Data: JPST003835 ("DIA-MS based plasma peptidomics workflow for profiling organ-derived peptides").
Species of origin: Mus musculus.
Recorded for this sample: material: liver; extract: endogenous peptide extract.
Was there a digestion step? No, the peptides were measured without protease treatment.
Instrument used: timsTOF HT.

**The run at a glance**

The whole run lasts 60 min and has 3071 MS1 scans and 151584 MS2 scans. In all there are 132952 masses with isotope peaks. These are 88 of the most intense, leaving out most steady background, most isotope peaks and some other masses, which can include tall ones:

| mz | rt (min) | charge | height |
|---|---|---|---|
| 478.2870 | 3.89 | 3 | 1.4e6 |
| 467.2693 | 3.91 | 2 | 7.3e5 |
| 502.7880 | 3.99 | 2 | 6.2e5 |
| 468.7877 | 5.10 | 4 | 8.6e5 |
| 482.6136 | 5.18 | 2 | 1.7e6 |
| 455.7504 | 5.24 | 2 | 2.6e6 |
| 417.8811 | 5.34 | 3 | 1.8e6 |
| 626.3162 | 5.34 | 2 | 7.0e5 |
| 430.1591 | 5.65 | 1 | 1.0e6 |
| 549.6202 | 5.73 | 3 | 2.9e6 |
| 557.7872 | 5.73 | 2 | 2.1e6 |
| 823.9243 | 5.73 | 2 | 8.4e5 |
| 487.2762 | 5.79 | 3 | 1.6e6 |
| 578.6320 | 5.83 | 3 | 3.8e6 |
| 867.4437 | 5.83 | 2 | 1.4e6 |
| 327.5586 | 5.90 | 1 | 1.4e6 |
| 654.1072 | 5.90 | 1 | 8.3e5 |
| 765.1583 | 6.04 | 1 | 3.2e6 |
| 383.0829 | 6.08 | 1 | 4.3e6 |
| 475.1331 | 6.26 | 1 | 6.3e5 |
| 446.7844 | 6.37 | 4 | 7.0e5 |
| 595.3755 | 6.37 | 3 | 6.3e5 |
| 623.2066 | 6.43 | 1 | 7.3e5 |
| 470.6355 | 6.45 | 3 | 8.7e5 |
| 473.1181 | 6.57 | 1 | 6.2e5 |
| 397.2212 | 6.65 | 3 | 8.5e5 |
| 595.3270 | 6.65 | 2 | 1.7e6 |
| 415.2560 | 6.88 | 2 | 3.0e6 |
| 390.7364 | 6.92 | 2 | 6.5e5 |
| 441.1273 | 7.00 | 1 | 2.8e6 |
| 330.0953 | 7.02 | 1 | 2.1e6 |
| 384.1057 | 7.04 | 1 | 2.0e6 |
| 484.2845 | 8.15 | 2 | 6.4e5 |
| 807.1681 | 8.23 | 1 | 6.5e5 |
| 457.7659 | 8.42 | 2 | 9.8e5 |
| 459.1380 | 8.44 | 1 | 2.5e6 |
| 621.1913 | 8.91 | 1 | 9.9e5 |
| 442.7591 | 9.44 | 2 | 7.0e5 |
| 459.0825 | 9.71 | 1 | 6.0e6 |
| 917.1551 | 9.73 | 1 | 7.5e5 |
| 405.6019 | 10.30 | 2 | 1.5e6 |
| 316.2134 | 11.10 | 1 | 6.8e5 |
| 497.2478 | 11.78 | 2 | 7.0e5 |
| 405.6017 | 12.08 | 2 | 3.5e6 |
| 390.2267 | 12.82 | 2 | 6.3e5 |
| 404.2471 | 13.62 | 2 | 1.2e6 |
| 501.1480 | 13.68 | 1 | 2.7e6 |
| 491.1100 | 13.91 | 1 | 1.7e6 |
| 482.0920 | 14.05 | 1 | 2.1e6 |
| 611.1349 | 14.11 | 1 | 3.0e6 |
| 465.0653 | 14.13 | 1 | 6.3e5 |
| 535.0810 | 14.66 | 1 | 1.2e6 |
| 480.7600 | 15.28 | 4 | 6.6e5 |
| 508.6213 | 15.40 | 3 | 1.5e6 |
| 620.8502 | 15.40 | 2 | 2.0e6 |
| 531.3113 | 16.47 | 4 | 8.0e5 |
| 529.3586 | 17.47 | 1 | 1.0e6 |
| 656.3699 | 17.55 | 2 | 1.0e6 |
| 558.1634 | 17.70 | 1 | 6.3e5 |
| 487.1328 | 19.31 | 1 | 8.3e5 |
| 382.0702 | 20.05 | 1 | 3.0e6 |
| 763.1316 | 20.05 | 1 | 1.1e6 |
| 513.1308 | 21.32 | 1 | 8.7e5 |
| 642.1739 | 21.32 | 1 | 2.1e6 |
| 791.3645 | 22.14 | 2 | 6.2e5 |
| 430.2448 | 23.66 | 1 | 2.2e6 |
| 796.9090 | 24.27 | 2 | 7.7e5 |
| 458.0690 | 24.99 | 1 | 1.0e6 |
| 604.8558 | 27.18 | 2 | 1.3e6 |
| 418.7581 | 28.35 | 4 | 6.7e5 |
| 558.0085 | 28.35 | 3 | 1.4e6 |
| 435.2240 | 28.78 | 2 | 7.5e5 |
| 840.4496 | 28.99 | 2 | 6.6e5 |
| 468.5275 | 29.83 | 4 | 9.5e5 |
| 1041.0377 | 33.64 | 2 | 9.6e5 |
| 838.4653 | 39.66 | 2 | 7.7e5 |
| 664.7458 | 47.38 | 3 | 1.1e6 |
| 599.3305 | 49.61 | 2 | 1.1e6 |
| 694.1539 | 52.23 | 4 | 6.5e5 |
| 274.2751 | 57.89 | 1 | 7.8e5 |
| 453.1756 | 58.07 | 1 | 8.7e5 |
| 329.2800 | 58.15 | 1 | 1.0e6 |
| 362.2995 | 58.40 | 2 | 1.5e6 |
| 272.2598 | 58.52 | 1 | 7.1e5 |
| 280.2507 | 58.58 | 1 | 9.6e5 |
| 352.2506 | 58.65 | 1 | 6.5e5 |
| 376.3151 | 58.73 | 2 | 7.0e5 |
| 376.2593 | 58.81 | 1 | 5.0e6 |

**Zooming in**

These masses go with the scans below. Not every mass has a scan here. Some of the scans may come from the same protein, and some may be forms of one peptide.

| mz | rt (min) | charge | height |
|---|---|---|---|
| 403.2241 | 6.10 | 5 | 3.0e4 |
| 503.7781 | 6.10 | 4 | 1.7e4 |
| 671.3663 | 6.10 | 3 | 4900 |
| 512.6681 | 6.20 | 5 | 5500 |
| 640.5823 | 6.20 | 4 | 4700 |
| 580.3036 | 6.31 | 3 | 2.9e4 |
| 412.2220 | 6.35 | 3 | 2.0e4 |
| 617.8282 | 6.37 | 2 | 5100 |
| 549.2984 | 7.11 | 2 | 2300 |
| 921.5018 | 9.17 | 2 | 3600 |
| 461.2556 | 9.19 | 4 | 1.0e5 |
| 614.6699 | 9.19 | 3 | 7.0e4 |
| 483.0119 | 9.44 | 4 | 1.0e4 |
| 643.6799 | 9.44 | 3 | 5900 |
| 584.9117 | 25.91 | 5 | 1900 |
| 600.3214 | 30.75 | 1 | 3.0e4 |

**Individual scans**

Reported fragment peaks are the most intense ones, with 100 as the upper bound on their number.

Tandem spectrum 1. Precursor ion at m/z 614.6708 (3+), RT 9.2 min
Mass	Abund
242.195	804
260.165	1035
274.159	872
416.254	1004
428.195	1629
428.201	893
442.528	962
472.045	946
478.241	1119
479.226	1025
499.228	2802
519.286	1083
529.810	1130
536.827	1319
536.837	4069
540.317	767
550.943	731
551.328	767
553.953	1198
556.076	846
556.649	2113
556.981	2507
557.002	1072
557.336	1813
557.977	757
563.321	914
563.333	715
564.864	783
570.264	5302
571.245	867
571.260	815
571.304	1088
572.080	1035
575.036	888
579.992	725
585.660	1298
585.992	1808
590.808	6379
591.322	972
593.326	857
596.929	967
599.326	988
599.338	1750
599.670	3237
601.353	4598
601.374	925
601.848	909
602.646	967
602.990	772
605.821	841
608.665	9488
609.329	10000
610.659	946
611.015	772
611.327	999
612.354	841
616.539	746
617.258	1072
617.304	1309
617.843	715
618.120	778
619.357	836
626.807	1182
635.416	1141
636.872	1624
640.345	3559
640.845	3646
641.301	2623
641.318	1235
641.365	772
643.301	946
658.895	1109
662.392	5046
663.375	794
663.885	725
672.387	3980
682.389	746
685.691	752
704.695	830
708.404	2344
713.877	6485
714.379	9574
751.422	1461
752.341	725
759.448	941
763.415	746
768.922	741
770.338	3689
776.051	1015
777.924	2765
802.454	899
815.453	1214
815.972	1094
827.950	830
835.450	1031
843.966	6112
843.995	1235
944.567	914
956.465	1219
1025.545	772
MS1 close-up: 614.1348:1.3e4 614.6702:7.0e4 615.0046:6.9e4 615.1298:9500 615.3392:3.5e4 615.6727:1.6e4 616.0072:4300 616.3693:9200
Peak labels: 428.195 y4; 499.228 y5; 570.264 y6; 641.301 y7; 770.338 y8; 478.241 y10(2+); 590.808 y12(2+); 640.345 y13(2+); 713.877 y14(2+); 777.924 y15(2+); 556.649 y16(3+); 585.660 y17(3+); 416.254 b4; 563.321 b5; 662.392 b6; 759.448 b7; 944.567 b9; 536.827 b10(2+); 601.353 b11(2+); 636.872 b12(2+); 672.387 b13(2+); 751.422 b15(2+); 815.453 b16(2+); 843.966 b17(2+); 752.341 y8-H2O; 768.922 y15-H2O(2+); 663.375 b13-H2O(2+); 663.885 b13-NH3(2+); 835.450 b17-NH3(2+); 260.165 a3; 608.665 p-H2O(3+); 540.317 internal PKGKE; 556.981 y16(3+) 13C; 585.992 y17(3+) 13C; 640.845 y13(2+) 13C; 714.379 y14(2+) 13C
ID: SSLKFVPKGKEAAASQGH
Estimated confidence: 0.99
Source protein: Methionine-R-sulfoxide reductase B1 (Msrb1, Q9JLC3)

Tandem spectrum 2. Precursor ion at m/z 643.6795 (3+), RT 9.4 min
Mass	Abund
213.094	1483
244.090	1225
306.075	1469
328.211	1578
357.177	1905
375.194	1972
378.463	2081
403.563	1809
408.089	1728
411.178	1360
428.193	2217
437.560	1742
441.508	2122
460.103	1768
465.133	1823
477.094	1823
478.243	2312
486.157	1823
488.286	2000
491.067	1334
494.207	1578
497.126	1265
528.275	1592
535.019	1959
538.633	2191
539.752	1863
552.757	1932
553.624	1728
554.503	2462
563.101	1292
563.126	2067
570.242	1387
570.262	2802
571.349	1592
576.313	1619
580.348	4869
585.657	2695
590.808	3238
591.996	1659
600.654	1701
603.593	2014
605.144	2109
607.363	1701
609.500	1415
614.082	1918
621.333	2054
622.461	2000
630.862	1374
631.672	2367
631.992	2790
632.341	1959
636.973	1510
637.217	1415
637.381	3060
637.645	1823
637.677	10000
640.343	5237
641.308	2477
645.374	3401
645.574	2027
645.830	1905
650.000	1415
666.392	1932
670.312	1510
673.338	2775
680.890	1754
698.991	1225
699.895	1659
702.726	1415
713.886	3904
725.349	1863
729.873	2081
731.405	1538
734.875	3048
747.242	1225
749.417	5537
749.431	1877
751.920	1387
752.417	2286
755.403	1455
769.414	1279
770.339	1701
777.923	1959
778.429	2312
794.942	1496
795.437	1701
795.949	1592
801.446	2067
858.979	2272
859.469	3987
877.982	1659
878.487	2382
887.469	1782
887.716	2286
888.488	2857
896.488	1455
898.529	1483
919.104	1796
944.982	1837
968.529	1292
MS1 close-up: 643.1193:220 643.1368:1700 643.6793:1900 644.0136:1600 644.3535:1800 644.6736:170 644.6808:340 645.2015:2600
Relative to scan 1, this peptide measures about 87.03 Da heavier. The peaks in common include scan 1's y7, y8, y10(2+), y12(2+), y13(2+), y14(2+), y15(2+) and y17(3+). Shifted by that mass, divided by the ion's charge: scan 1's b6 to 749.417 (b7 here), b10(2+) to 580.348 (b11(2+) here), b15(2+) to 794.942 (b16(2+) here), b16(2+) to 858.979 (b17(2+) here), b17(2+) to 887.469 (b18(2+) here).
Peak labels: 213.094 y2; 428.193 y4; 570.262 y6; 641.308 y7; 770.339 y8; 478.243 y10(2+); 590.808 y12(2+); 640.343 y13(2+); 713.886 y14(2+); 777.923 y15(2+); 877.982 y17(2+); 585.657 y17(3+); 375.194 b4; 749.417 b7; 580.348 b11(2+); 794.942 b16(2+); 858.979 b17(2+); 887.469 b18(2+); 769.414 y15-NH3(2+); 244.090 b3-H2O; 357.177 b4-H2O; 632.341 b6-H2O; 731.405 b7-H2O; 571.349 b11-H2O(2+); 878.487 b18-H2O(2+); 637.677 p-H2O(3+); 778.429 y15(2+) 13C; 795.437 b16(2+) 13C
ID: SSSLKFVPKGKEAAASQGH
Estimated confidence: 0.99
Source protein: Methionine-R-sulfoxide reductase B1 (Msrb1, Q9JLC3)

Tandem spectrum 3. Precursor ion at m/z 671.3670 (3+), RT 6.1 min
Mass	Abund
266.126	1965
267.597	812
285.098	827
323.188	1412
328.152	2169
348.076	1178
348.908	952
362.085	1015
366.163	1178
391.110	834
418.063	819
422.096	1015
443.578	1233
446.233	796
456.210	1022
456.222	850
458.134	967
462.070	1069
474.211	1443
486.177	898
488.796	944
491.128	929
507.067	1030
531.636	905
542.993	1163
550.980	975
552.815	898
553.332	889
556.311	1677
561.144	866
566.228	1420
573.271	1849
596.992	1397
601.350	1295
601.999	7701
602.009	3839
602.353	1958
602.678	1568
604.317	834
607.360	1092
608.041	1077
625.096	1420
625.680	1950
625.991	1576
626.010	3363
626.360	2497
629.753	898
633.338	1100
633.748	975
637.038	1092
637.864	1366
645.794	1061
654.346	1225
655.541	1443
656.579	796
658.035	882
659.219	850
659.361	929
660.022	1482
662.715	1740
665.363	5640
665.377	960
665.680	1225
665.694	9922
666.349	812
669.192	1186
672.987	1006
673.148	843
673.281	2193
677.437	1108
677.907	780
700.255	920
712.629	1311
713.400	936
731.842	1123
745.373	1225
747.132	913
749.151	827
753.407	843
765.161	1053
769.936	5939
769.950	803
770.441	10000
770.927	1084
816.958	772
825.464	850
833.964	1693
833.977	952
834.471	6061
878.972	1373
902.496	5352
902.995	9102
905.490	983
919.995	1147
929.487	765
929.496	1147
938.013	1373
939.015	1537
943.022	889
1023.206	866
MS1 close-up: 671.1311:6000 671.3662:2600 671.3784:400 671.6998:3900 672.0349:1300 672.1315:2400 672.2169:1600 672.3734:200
Peak labels: 488.796 y8(2+); 769.936 y13(2+); 833.964 y14(2+); 556.311 y14(3+); 902.496 y15(2+); 601.999 y15(3+); 938.013 y16(2+); 625.680 y16(3+); 929.496 y16-NH3(2+); 328.152 b3-H2O; 456.210 b4-H2O; 666.349 b6-H2O; 665.363 p-H2O(3+); 665.694 p-NH3(3+); 626.010 y16(3+) 13C; 770.441 y13(2+) 13C; 902.995 y15(2+) 13C
ID: HAHQPLHSQPQGHRLLR
Estimated confidence: 0.90
Source protein: Pleckstrin homology-like domain family A member 1 (Phlda1, Q62392)

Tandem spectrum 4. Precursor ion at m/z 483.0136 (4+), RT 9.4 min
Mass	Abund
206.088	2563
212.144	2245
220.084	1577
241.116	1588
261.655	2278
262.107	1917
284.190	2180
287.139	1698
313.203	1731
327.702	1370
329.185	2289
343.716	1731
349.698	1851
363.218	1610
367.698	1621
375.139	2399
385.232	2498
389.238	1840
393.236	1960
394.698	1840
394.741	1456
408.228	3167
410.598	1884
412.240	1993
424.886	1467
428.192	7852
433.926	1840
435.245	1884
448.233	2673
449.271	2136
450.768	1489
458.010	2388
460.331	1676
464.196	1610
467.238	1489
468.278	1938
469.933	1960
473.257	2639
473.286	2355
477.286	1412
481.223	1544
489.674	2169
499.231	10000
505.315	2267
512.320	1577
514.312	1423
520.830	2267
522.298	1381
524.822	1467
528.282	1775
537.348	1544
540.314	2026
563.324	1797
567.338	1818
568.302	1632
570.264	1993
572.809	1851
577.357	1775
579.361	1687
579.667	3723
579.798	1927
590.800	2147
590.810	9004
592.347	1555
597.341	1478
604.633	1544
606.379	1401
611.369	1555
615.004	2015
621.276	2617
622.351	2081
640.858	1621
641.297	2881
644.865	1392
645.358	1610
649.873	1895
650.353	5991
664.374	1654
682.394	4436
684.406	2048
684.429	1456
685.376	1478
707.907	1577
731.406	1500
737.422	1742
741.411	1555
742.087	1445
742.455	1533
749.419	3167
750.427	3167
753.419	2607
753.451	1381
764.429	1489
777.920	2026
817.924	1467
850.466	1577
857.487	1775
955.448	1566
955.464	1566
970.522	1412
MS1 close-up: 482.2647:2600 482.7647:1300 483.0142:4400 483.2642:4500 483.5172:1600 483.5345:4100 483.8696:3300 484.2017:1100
The same neutral mass as scan 2, at another charge and at about the same time. Recurring here: scan 2's b7, y4, y6, y7, y12(2+) and y15(2+).
Peak labels: 428.192 y4; 499.231 y5; 570.264 y6; 641.297 y7; 955.464 y10; 590.810 y12(2+); 777.920 y15(2+); 262.107 b3; 650.353 b6; 749.419 b7; 644.865 b12(2+); 206.088 y4-NH3(2+); 481.223 y5-H2O; 241.116 y5-H2O(2+); 731.406 b7-H2O; 850.466 b17-NH3(2+); 329.185 internal KEA; 540.314 internal PKGKE
ID: SSSLKFVPKGKEAAASQGH
Estimated confidence: 0.99
Source protein: Methionine-R-sulfoxide reductase B1 (Msrb1, Q9JLC3)

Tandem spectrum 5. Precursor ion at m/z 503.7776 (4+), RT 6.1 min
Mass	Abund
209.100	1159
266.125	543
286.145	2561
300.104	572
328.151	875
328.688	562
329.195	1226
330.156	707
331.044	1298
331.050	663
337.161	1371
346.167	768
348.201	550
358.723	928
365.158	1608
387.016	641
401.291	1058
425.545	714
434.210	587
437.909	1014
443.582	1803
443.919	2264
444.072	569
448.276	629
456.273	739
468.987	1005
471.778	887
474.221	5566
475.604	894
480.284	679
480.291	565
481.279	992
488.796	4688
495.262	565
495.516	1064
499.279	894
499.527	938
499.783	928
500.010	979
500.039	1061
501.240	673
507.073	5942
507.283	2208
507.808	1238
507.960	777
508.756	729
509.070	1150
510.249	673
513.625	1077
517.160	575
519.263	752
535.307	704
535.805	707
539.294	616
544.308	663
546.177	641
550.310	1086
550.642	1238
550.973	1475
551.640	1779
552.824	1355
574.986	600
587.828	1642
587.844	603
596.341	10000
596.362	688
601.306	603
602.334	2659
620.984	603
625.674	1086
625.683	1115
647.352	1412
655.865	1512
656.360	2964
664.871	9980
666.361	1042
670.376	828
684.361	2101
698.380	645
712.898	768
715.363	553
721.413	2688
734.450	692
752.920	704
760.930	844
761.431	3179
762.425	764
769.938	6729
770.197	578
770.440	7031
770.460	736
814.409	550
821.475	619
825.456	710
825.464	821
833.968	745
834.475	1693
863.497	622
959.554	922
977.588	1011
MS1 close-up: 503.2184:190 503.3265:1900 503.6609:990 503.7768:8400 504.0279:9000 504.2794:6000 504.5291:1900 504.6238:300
Same neutral mass as scan 3, in a different charge state and at about the same time. Recurring here: that scan's y8(2+), y13(2+), y14(2+) and y16(3+).
Peak labels: 401.291 y3; 488.796 y8(2+); 552.824 y9(2+); 596.341 y10(2+); 664.871 y11(2+); 443.582 y11(3+); 721.413 y12(2+); 481.279 y12(3+); 769.938 y13(2+); 513.625 y13(3+); 833.968 y14(2+); 625.674 y16(3+); 209.100 b2; 346.167 b3; 474.221 b4; 286.145 b5(2+); 684.361 b6; 734.450 y6-NH3; 959.554 y8-NH3; 480.284 y8-NH3(2+); 544.308 y9-NH3(2+); 587.828 y10-NH3(2+); 655.865 y11-H2O(2+); 656.360 y11-NH3(2+); 712.898 y12-NH3(2+); 760.930 y13-H2O(2+); 761.431 y13-NH3(2+); 825.456 y14-NH3(2+); 328.151 b3-H2O; 510.249 b9-NH3(2+); 499.279 p-H2O(4+); 499.527 p-NH3(4+); 266.125 internal HQ; 337.161 internal AHQ; 443.919 y11(3+) 13C; 770.440 y13(2+) 13C
ID: HAHQPLHSQPQGHRLLR
Estimated confidence: 0.99
Source protein: Pleckstrin homology-like domain family A member 1 (Phlda1, Q62392)

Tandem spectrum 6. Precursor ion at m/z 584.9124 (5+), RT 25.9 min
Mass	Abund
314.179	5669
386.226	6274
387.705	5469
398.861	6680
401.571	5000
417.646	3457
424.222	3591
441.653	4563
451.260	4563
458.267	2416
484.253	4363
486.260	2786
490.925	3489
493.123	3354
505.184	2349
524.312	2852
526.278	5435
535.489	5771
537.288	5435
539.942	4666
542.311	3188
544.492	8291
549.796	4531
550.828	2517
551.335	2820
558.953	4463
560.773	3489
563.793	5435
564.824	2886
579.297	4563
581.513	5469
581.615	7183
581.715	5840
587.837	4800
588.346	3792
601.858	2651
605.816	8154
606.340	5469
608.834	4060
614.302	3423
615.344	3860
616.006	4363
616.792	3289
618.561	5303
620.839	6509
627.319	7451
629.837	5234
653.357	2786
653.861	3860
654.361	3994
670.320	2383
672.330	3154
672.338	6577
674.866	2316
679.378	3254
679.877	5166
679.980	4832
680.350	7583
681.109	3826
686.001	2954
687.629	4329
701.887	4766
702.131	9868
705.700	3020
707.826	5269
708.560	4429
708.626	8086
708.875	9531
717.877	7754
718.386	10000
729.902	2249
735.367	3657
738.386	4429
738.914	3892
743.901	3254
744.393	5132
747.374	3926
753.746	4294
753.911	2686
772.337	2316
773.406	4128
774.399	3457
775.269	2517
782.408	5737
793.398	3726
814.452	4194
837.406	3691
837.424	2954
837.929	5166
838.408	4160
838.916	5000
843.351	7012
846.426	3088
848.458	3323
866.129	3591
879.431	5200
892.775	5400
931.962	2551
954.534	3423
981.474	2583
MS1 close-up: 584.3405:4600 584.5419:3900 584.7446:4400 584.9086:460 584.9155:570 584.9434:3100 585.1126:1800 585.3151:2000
Peak labels: 587.837 y10(2+); 653.357 y11(2+); 717.877 y12(2+); 782.408 y13(2+); 846.426 y14(2+); 486.260 b4; 773.406 b6; 451.260 b7(2+); 564.824 b9(2+); 615.344 b10(2+); 679.378 b11(2+); 743.901 b12(2+); 708.875 y12-H2O(2+); 837.424 y14-H2O(2+); 837.929 y14-NH3(2+); 606.340 b10-H2O(2+); 735.367 b12-NH3(2+); 581.513 p-NH3(5+); 581.715 p-NH3(5+) 13C; 653.861 y11(2+) 13C; 654.361 y11(2+) 13C2; 679.877 b11(2+) 13C
ID: LSREMRKNLTQEEMQRMSTRVLLA
Estimated confidence: 0.90
Source protein: Eukaryotic translation initiation factor 3 subunit A (Eif3a, P23116)

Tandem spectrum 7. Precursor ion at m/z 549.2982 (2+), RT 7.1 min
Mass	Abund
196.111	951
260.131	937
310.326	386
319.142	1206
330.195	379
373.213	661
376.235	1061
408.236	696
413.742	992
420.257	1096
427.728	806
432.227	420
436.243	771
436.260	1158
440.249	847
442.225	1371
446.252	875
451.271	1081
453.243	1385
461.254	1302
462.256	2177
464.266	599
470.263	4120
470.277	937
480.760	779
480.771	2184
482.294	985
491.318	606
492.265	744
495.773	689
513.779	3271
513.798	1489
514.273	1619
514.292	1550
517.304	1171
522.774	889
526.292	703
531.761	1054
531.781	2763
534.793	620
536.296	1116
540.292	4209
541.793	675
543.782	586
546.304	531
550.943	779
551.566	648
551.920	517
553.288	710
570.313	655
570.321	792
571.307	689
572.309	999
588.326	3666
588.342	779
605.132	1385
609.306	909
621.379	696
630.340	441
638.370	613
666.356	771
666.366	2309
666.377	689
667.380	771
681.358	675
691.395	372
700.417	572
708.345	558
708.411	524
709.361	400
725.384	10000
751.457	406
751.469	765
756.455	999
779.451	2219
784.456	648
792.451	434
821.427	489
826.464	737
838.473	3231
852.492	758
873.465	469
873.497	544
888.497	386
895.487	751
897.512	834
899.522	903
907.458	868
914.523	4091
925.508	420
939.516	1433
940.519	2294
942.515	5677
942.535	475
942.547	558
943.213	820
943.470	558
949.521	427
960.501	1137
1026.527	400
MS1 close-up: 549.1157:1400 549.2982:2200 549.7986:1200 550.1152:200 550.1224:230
Peak labels: 319.142 y2; 432.227 y3; 588.326 y4; 725.384 y5; 838.473 y6; 939.516 y7; 470.263 y7(2+); 513.779 y8(2+); 373.213 b4; 666.366 b6; 779.451 b7; 942.515 b8; 570.313 y4-H2O; 571.307 y4-NH3; 708.345 y5-NH3; 821.427 y6-NH3; 461.254 y7-H2O(2+); 492.265 b5-H2O; 638.370 a6; 751.457 a7; 914.523 a8; 540.292 p-H2O(2+)
ID: ASTLHRLYH
Estimated confidence: 0.99
Source protein: Eukaryotic translation initiation factor 3 subunit A (Eif3a, P23116)

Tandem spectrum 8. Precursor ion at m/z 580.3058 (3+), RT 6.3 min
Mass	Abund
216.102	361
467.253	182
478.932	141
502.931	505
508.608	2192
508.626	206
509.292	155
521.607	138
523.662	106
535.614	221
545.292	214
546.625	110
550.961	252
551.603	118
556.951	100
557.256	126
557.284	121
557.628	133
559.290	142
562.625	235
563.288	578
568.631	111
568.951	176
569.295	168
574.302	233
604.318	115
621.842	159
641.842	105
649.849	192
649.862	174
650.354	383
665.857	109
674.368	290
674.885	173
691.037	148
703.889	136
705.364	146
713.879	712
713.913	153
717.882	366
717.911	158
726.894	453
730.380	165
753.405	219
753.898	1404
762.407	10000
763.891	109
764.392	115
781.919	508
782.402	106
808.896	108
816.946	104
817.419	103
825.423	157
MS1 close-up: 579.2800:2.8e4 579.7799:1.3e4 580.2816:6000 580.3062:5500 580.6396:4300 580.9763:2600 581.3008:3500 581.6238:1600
Peak labels: 649.849 y12(2+); 713.879 y13(2+); 762.407 y14(2+); 508.608 y14(3+); 216.102 b2; 509.292 b9(2+); 781.919 b14(2+); 825.423 b15(2+); 817.419 y8-H2O; 705.364 y13-NH3(2+); 753.405 y14-H2O(2+); 753.898 y14-NH3(2+); 621.842 b11-H2O(2+); 574.302 p-H2O(3+)
ID: SQPQGHRLLRSTSNSA
Estimated confidence: 0.90
Source protein: Pleckstrin homology-like domain family A member 1 (Phlda1, Q62392)

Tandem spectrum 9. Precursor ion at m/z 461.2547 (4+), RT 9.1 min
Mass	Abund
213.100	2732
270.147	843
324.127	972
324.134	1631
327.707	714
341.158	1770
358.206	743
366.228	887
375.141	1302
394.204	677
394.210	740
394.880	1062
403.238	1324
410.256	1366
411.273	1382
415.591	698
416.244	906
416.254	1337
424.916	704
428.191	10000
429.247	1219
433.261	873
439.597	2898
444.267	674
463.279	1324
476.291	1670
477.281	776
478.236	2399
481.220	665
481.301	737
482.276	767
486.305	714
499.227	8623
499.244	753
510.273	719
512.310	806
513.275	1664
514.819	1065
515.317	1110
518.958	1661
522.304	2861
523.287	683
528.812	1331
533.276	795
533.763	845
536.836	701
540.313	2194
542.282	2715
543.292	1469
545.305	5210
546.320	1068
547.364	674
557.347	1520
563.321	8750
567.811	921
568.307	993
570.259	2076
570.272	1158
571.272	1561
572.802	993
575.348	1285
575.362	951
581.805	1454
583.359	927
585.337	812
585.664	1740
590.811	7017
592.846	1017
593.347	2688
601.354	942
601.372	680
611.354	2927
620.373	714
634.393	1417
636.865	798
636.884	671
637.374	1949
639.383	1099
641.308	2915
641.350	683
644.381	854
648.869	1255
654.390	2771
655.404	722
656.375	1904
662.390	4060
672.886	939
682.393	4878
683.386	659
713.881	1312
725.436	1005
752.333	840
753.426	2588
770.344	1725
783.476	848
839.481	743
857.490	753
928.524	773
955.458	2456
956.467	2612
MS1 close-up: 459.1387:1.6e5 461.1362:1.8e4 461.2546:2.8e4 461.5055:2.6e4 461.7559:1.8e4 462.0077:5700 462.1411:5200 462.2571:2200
The same neutral mass as scan 1, in a different charge state and at about the same time. Recurring here: that scan's y5, y6, y7, y8, y10(2+), y12(2+), y14(2+) and y17(3+).
Peak labels: 213.100 y2; 341.158 y3; 428.191 y4; 499.227 y5; 570.259 y6; 641.308 y7; 770.344 y8; 955.458 y10; 478.236 y10(2+); 542.282 y11(2+); 590.811 y12(2+); 394.204 y12(3+); 713.881 y14(2+); 518.958 y15(3+); 585.664 y17(3+); 416.254 b4; 563.321 b5; 662.390 b6; 444.267 b8(2+); 536.836 b10(2+); 601.354 b11(2+); 636.865 b12(2+); 424.916 b12(3+); 324.127 y3-NH3; 481.220 y5-H2O; 752.333 y8-H2O; 533.276 y11-H2O(2+); 533.763 y11-NH3(2+); 581.805 y12-H2O(2+); 270.147 b3-H2O; 545.305 b5-H2O; 644.381 b6-H2O; 592.846 b11-NH3(2+); 634.393 a6; 411.273 internal PKGK; 476.291 internal SLKF; 540.313 internal PKGKE; 611.354 internal PKGKEA; 956.467 y10 13C
ID: SSLKFVPKGKEAAASQGH
Estimated confidence: 0.99
Source protein: Methionine-R-sulfoxide reductase B1 (Msrb1, Q9JLC3)

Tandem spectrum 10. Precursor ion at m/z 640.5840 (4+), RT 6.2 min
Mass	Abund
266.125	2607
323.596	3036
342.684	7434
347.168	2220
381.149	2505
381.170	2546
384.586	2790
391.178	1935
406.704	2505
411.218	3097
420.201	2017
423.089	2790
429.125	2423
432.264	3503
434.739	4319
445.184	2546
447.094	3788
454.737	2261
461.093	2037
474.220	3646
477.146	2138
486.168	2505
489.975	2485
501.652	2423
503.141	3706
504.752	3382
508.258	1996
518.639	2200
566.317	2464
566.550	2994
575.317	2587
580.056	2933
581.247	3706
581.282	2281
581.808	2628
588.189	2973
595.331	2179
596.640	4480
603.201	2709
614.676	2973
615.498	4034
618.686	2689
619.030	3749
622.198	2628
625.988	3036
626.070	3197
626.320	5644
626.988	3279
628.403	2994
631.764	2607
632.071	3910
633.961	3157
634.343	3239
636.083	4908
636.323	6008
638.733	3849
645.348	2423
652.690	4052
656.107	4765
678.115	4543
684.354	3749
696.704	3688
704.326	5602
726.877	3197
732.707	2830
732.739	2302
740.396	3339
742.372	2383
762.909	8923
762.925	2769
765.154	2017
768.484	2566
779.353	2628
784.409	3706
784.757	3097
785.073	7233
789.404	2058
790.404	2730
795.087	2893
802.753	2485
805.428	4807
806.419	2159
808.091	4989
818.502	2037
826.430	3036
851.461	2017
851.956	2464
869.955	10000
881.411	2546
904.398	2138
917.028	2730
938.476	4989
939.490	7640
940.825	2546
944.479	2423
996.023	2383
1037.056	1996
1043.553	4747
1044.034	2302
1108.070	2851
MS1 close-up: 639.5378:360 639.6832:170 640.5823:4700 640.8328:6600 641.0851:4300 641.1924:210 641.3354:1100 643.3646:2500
Against scan 5, this peptide measures about 547.23 Da heavier. Shared peaks include that scan's b4 and b6. Moved by the same mass, divided by the ion's charge: scan 5's y9(2+) to 826.430 (y15(2+) here), y10(2+) to 869.955 (y16(2+) here), y11(2+) to 938.476 (y17(2+) here), y11(3+) to 625.988 (y17(3+) here), y13(2+) to 1043.553 (y19(2+) here).
Peak labels: 826.430 y15(2+); 869.955 y16(2+); 938.476 y17(2+); 625.988 y17(3+); 1043.553 y19(2+); 784.409 y21(3+); 808.091 y22(3+); 474.220 b4; 684.354 b6; 342.684 b6(2+); 411.218 b7(2+); 454.737 b8(2+); 806.419 b14(2+); 795.087 b21(3+); 704.326 y7-H2O; 636.083 p-H2O(4+); 636.323 p-NH3(4+); 420.201 internal PQGH; 626.320 y17(3+) 13C
ID: HAHQPLHSQPQGHRLLRSTSNSA
Estimated confidence: 0.90
Source protein: Pleckstrin homology-like domain family A member 1 (Phlda1, Q62392)

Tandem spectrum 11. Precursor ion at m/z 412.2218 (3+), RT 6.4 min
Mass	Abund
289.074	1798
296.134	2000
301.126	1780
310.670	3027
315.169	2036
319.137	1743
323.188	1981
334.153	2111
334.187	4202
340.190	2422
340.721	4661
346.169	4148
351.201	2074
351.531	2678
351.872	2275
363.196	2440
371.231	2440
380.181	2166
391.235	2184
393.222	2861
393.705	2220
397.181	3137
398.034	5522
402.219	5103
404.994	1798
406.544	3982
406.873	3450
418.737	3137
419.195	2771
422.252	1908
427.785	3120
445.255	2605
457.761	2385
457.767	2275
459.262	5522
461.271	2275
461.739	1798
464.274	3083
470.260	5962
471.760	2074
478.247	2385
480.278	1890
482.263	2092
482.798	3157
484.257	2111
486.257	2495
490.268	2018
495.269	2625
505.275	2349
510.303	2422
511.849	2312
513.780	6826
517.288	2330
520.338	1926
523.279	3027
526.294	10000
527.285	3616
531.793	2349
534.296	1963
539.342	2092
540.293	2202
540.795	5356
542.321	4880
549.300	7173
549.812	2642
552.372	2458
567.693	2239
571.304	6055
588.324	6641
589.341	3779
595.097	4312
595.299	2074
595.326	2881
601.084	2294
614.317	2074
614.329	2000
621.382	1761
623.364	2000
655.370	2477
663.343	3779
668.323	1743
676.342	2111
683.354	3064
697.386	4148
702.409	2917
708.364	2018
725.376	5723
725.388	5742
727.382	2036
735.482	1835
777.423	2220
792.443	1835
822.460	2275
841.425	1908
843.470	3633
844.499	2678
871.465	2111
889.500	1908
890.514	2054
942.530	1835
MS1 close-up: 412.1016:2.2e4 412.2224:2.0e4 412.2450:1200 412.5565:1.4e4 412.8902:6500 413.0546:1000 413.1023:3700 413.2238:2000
Compared with scan 7, the neutral mass is about 137.06 Da heavier. Recurring here: scan 7's y2, y4, y5, y7(2+) and y8(2+).
Peak labels: 319.137 y2; 588.324 y4; 725.388 y5; 363.196 y5(2+); 470.260 y7(2+); 513.780 y8(2+); 549.300 y9(2+); 296.134 b3; 397.181 b4; 402.219 b7(2+); 540.293 b9(2+); 571.304 y4-NH3; 708.364 y5-NH3; 461.739 y7-NH3(2+); 393.705 b7-NH3(2+); 406.544 p-NH3(3+); 520.338 internal LHRL
ID: HASTLHRLYH
Estimated confidence: 0.99
Source protein: Eukaryotic translation initiation factor 3 subunit A (Eif3a, P23116)

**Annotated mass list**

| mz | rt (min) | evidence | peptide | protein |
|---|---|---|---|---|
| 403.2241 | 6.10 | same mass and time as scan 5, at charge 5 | HAHQPLHSQPQGHRLLR | Phlda1 |
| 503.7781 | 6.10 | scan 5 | HAHQPLHSQPQGHRLLR | Phlda1 |
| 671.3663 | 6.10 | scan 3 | HAHQPLHSQPQGHRLLR | Phlda1 |
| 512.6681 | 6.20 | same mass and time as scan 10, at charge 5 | HAHQPLHSQPQGHRLLRSTSNSA | Phlda1 |
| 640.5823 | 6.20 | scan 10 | HAHQPLHSQPQGHRLLRSTSNSA | Phlda1 |
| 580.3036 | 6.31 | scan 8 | SQPQGHRLLRSTSNSA | Phlda1 |
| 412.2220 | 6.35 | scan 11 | HASTLHRLYH | Eif3a |
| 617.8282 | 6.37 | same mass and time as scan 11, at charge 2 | HASTLHRLYH | Eif3a |
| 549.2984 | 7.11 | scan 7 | ASTLHRLYH | Eif3a |
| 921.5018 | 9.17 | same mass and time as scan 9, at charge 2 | SSLKFVPKGKEAAASQGH | Msrb1 |
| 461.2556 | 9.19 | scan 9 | SSLKFVPKGKEAAASQGH | Msrb1 |
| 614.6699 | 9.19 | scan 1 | SSLKFVPKGKEAAASQGH | Msrb1 |
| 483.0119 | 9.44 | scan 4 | SSSLKFVPKGKEAAASQGH | Msrb1 |
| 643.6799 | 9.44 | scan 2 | SSSLKFVPKGKEAAASQGH | Msrb1 |
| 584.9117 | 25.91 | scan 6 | LSREMRKNLTQEEMQRMSTRVLLA | Eif3a |
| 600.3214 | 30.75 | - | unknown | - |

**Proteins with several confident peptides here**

- Scans 1, 2, 4 and 9: 2 peptides of Methionine-R-sulfoxide reductase B1 (Msrb1, Q9JLC3). These scans cover residues 98-116 of its 116 residues.
- Scans 3, 5, 8 and 10: 3 peptides of Pleckstrin homology-like domain family A member 1 (Phlda1, Q62392). These scans cover residues 383-405 of its 405 residues.
- Scans 6, 7 and 11: 3 peptides of Eukaryotic translation initiation factor 3 subunit A (Eif3a, P23116). These scans cover residues 292-325 of its 1344 residues.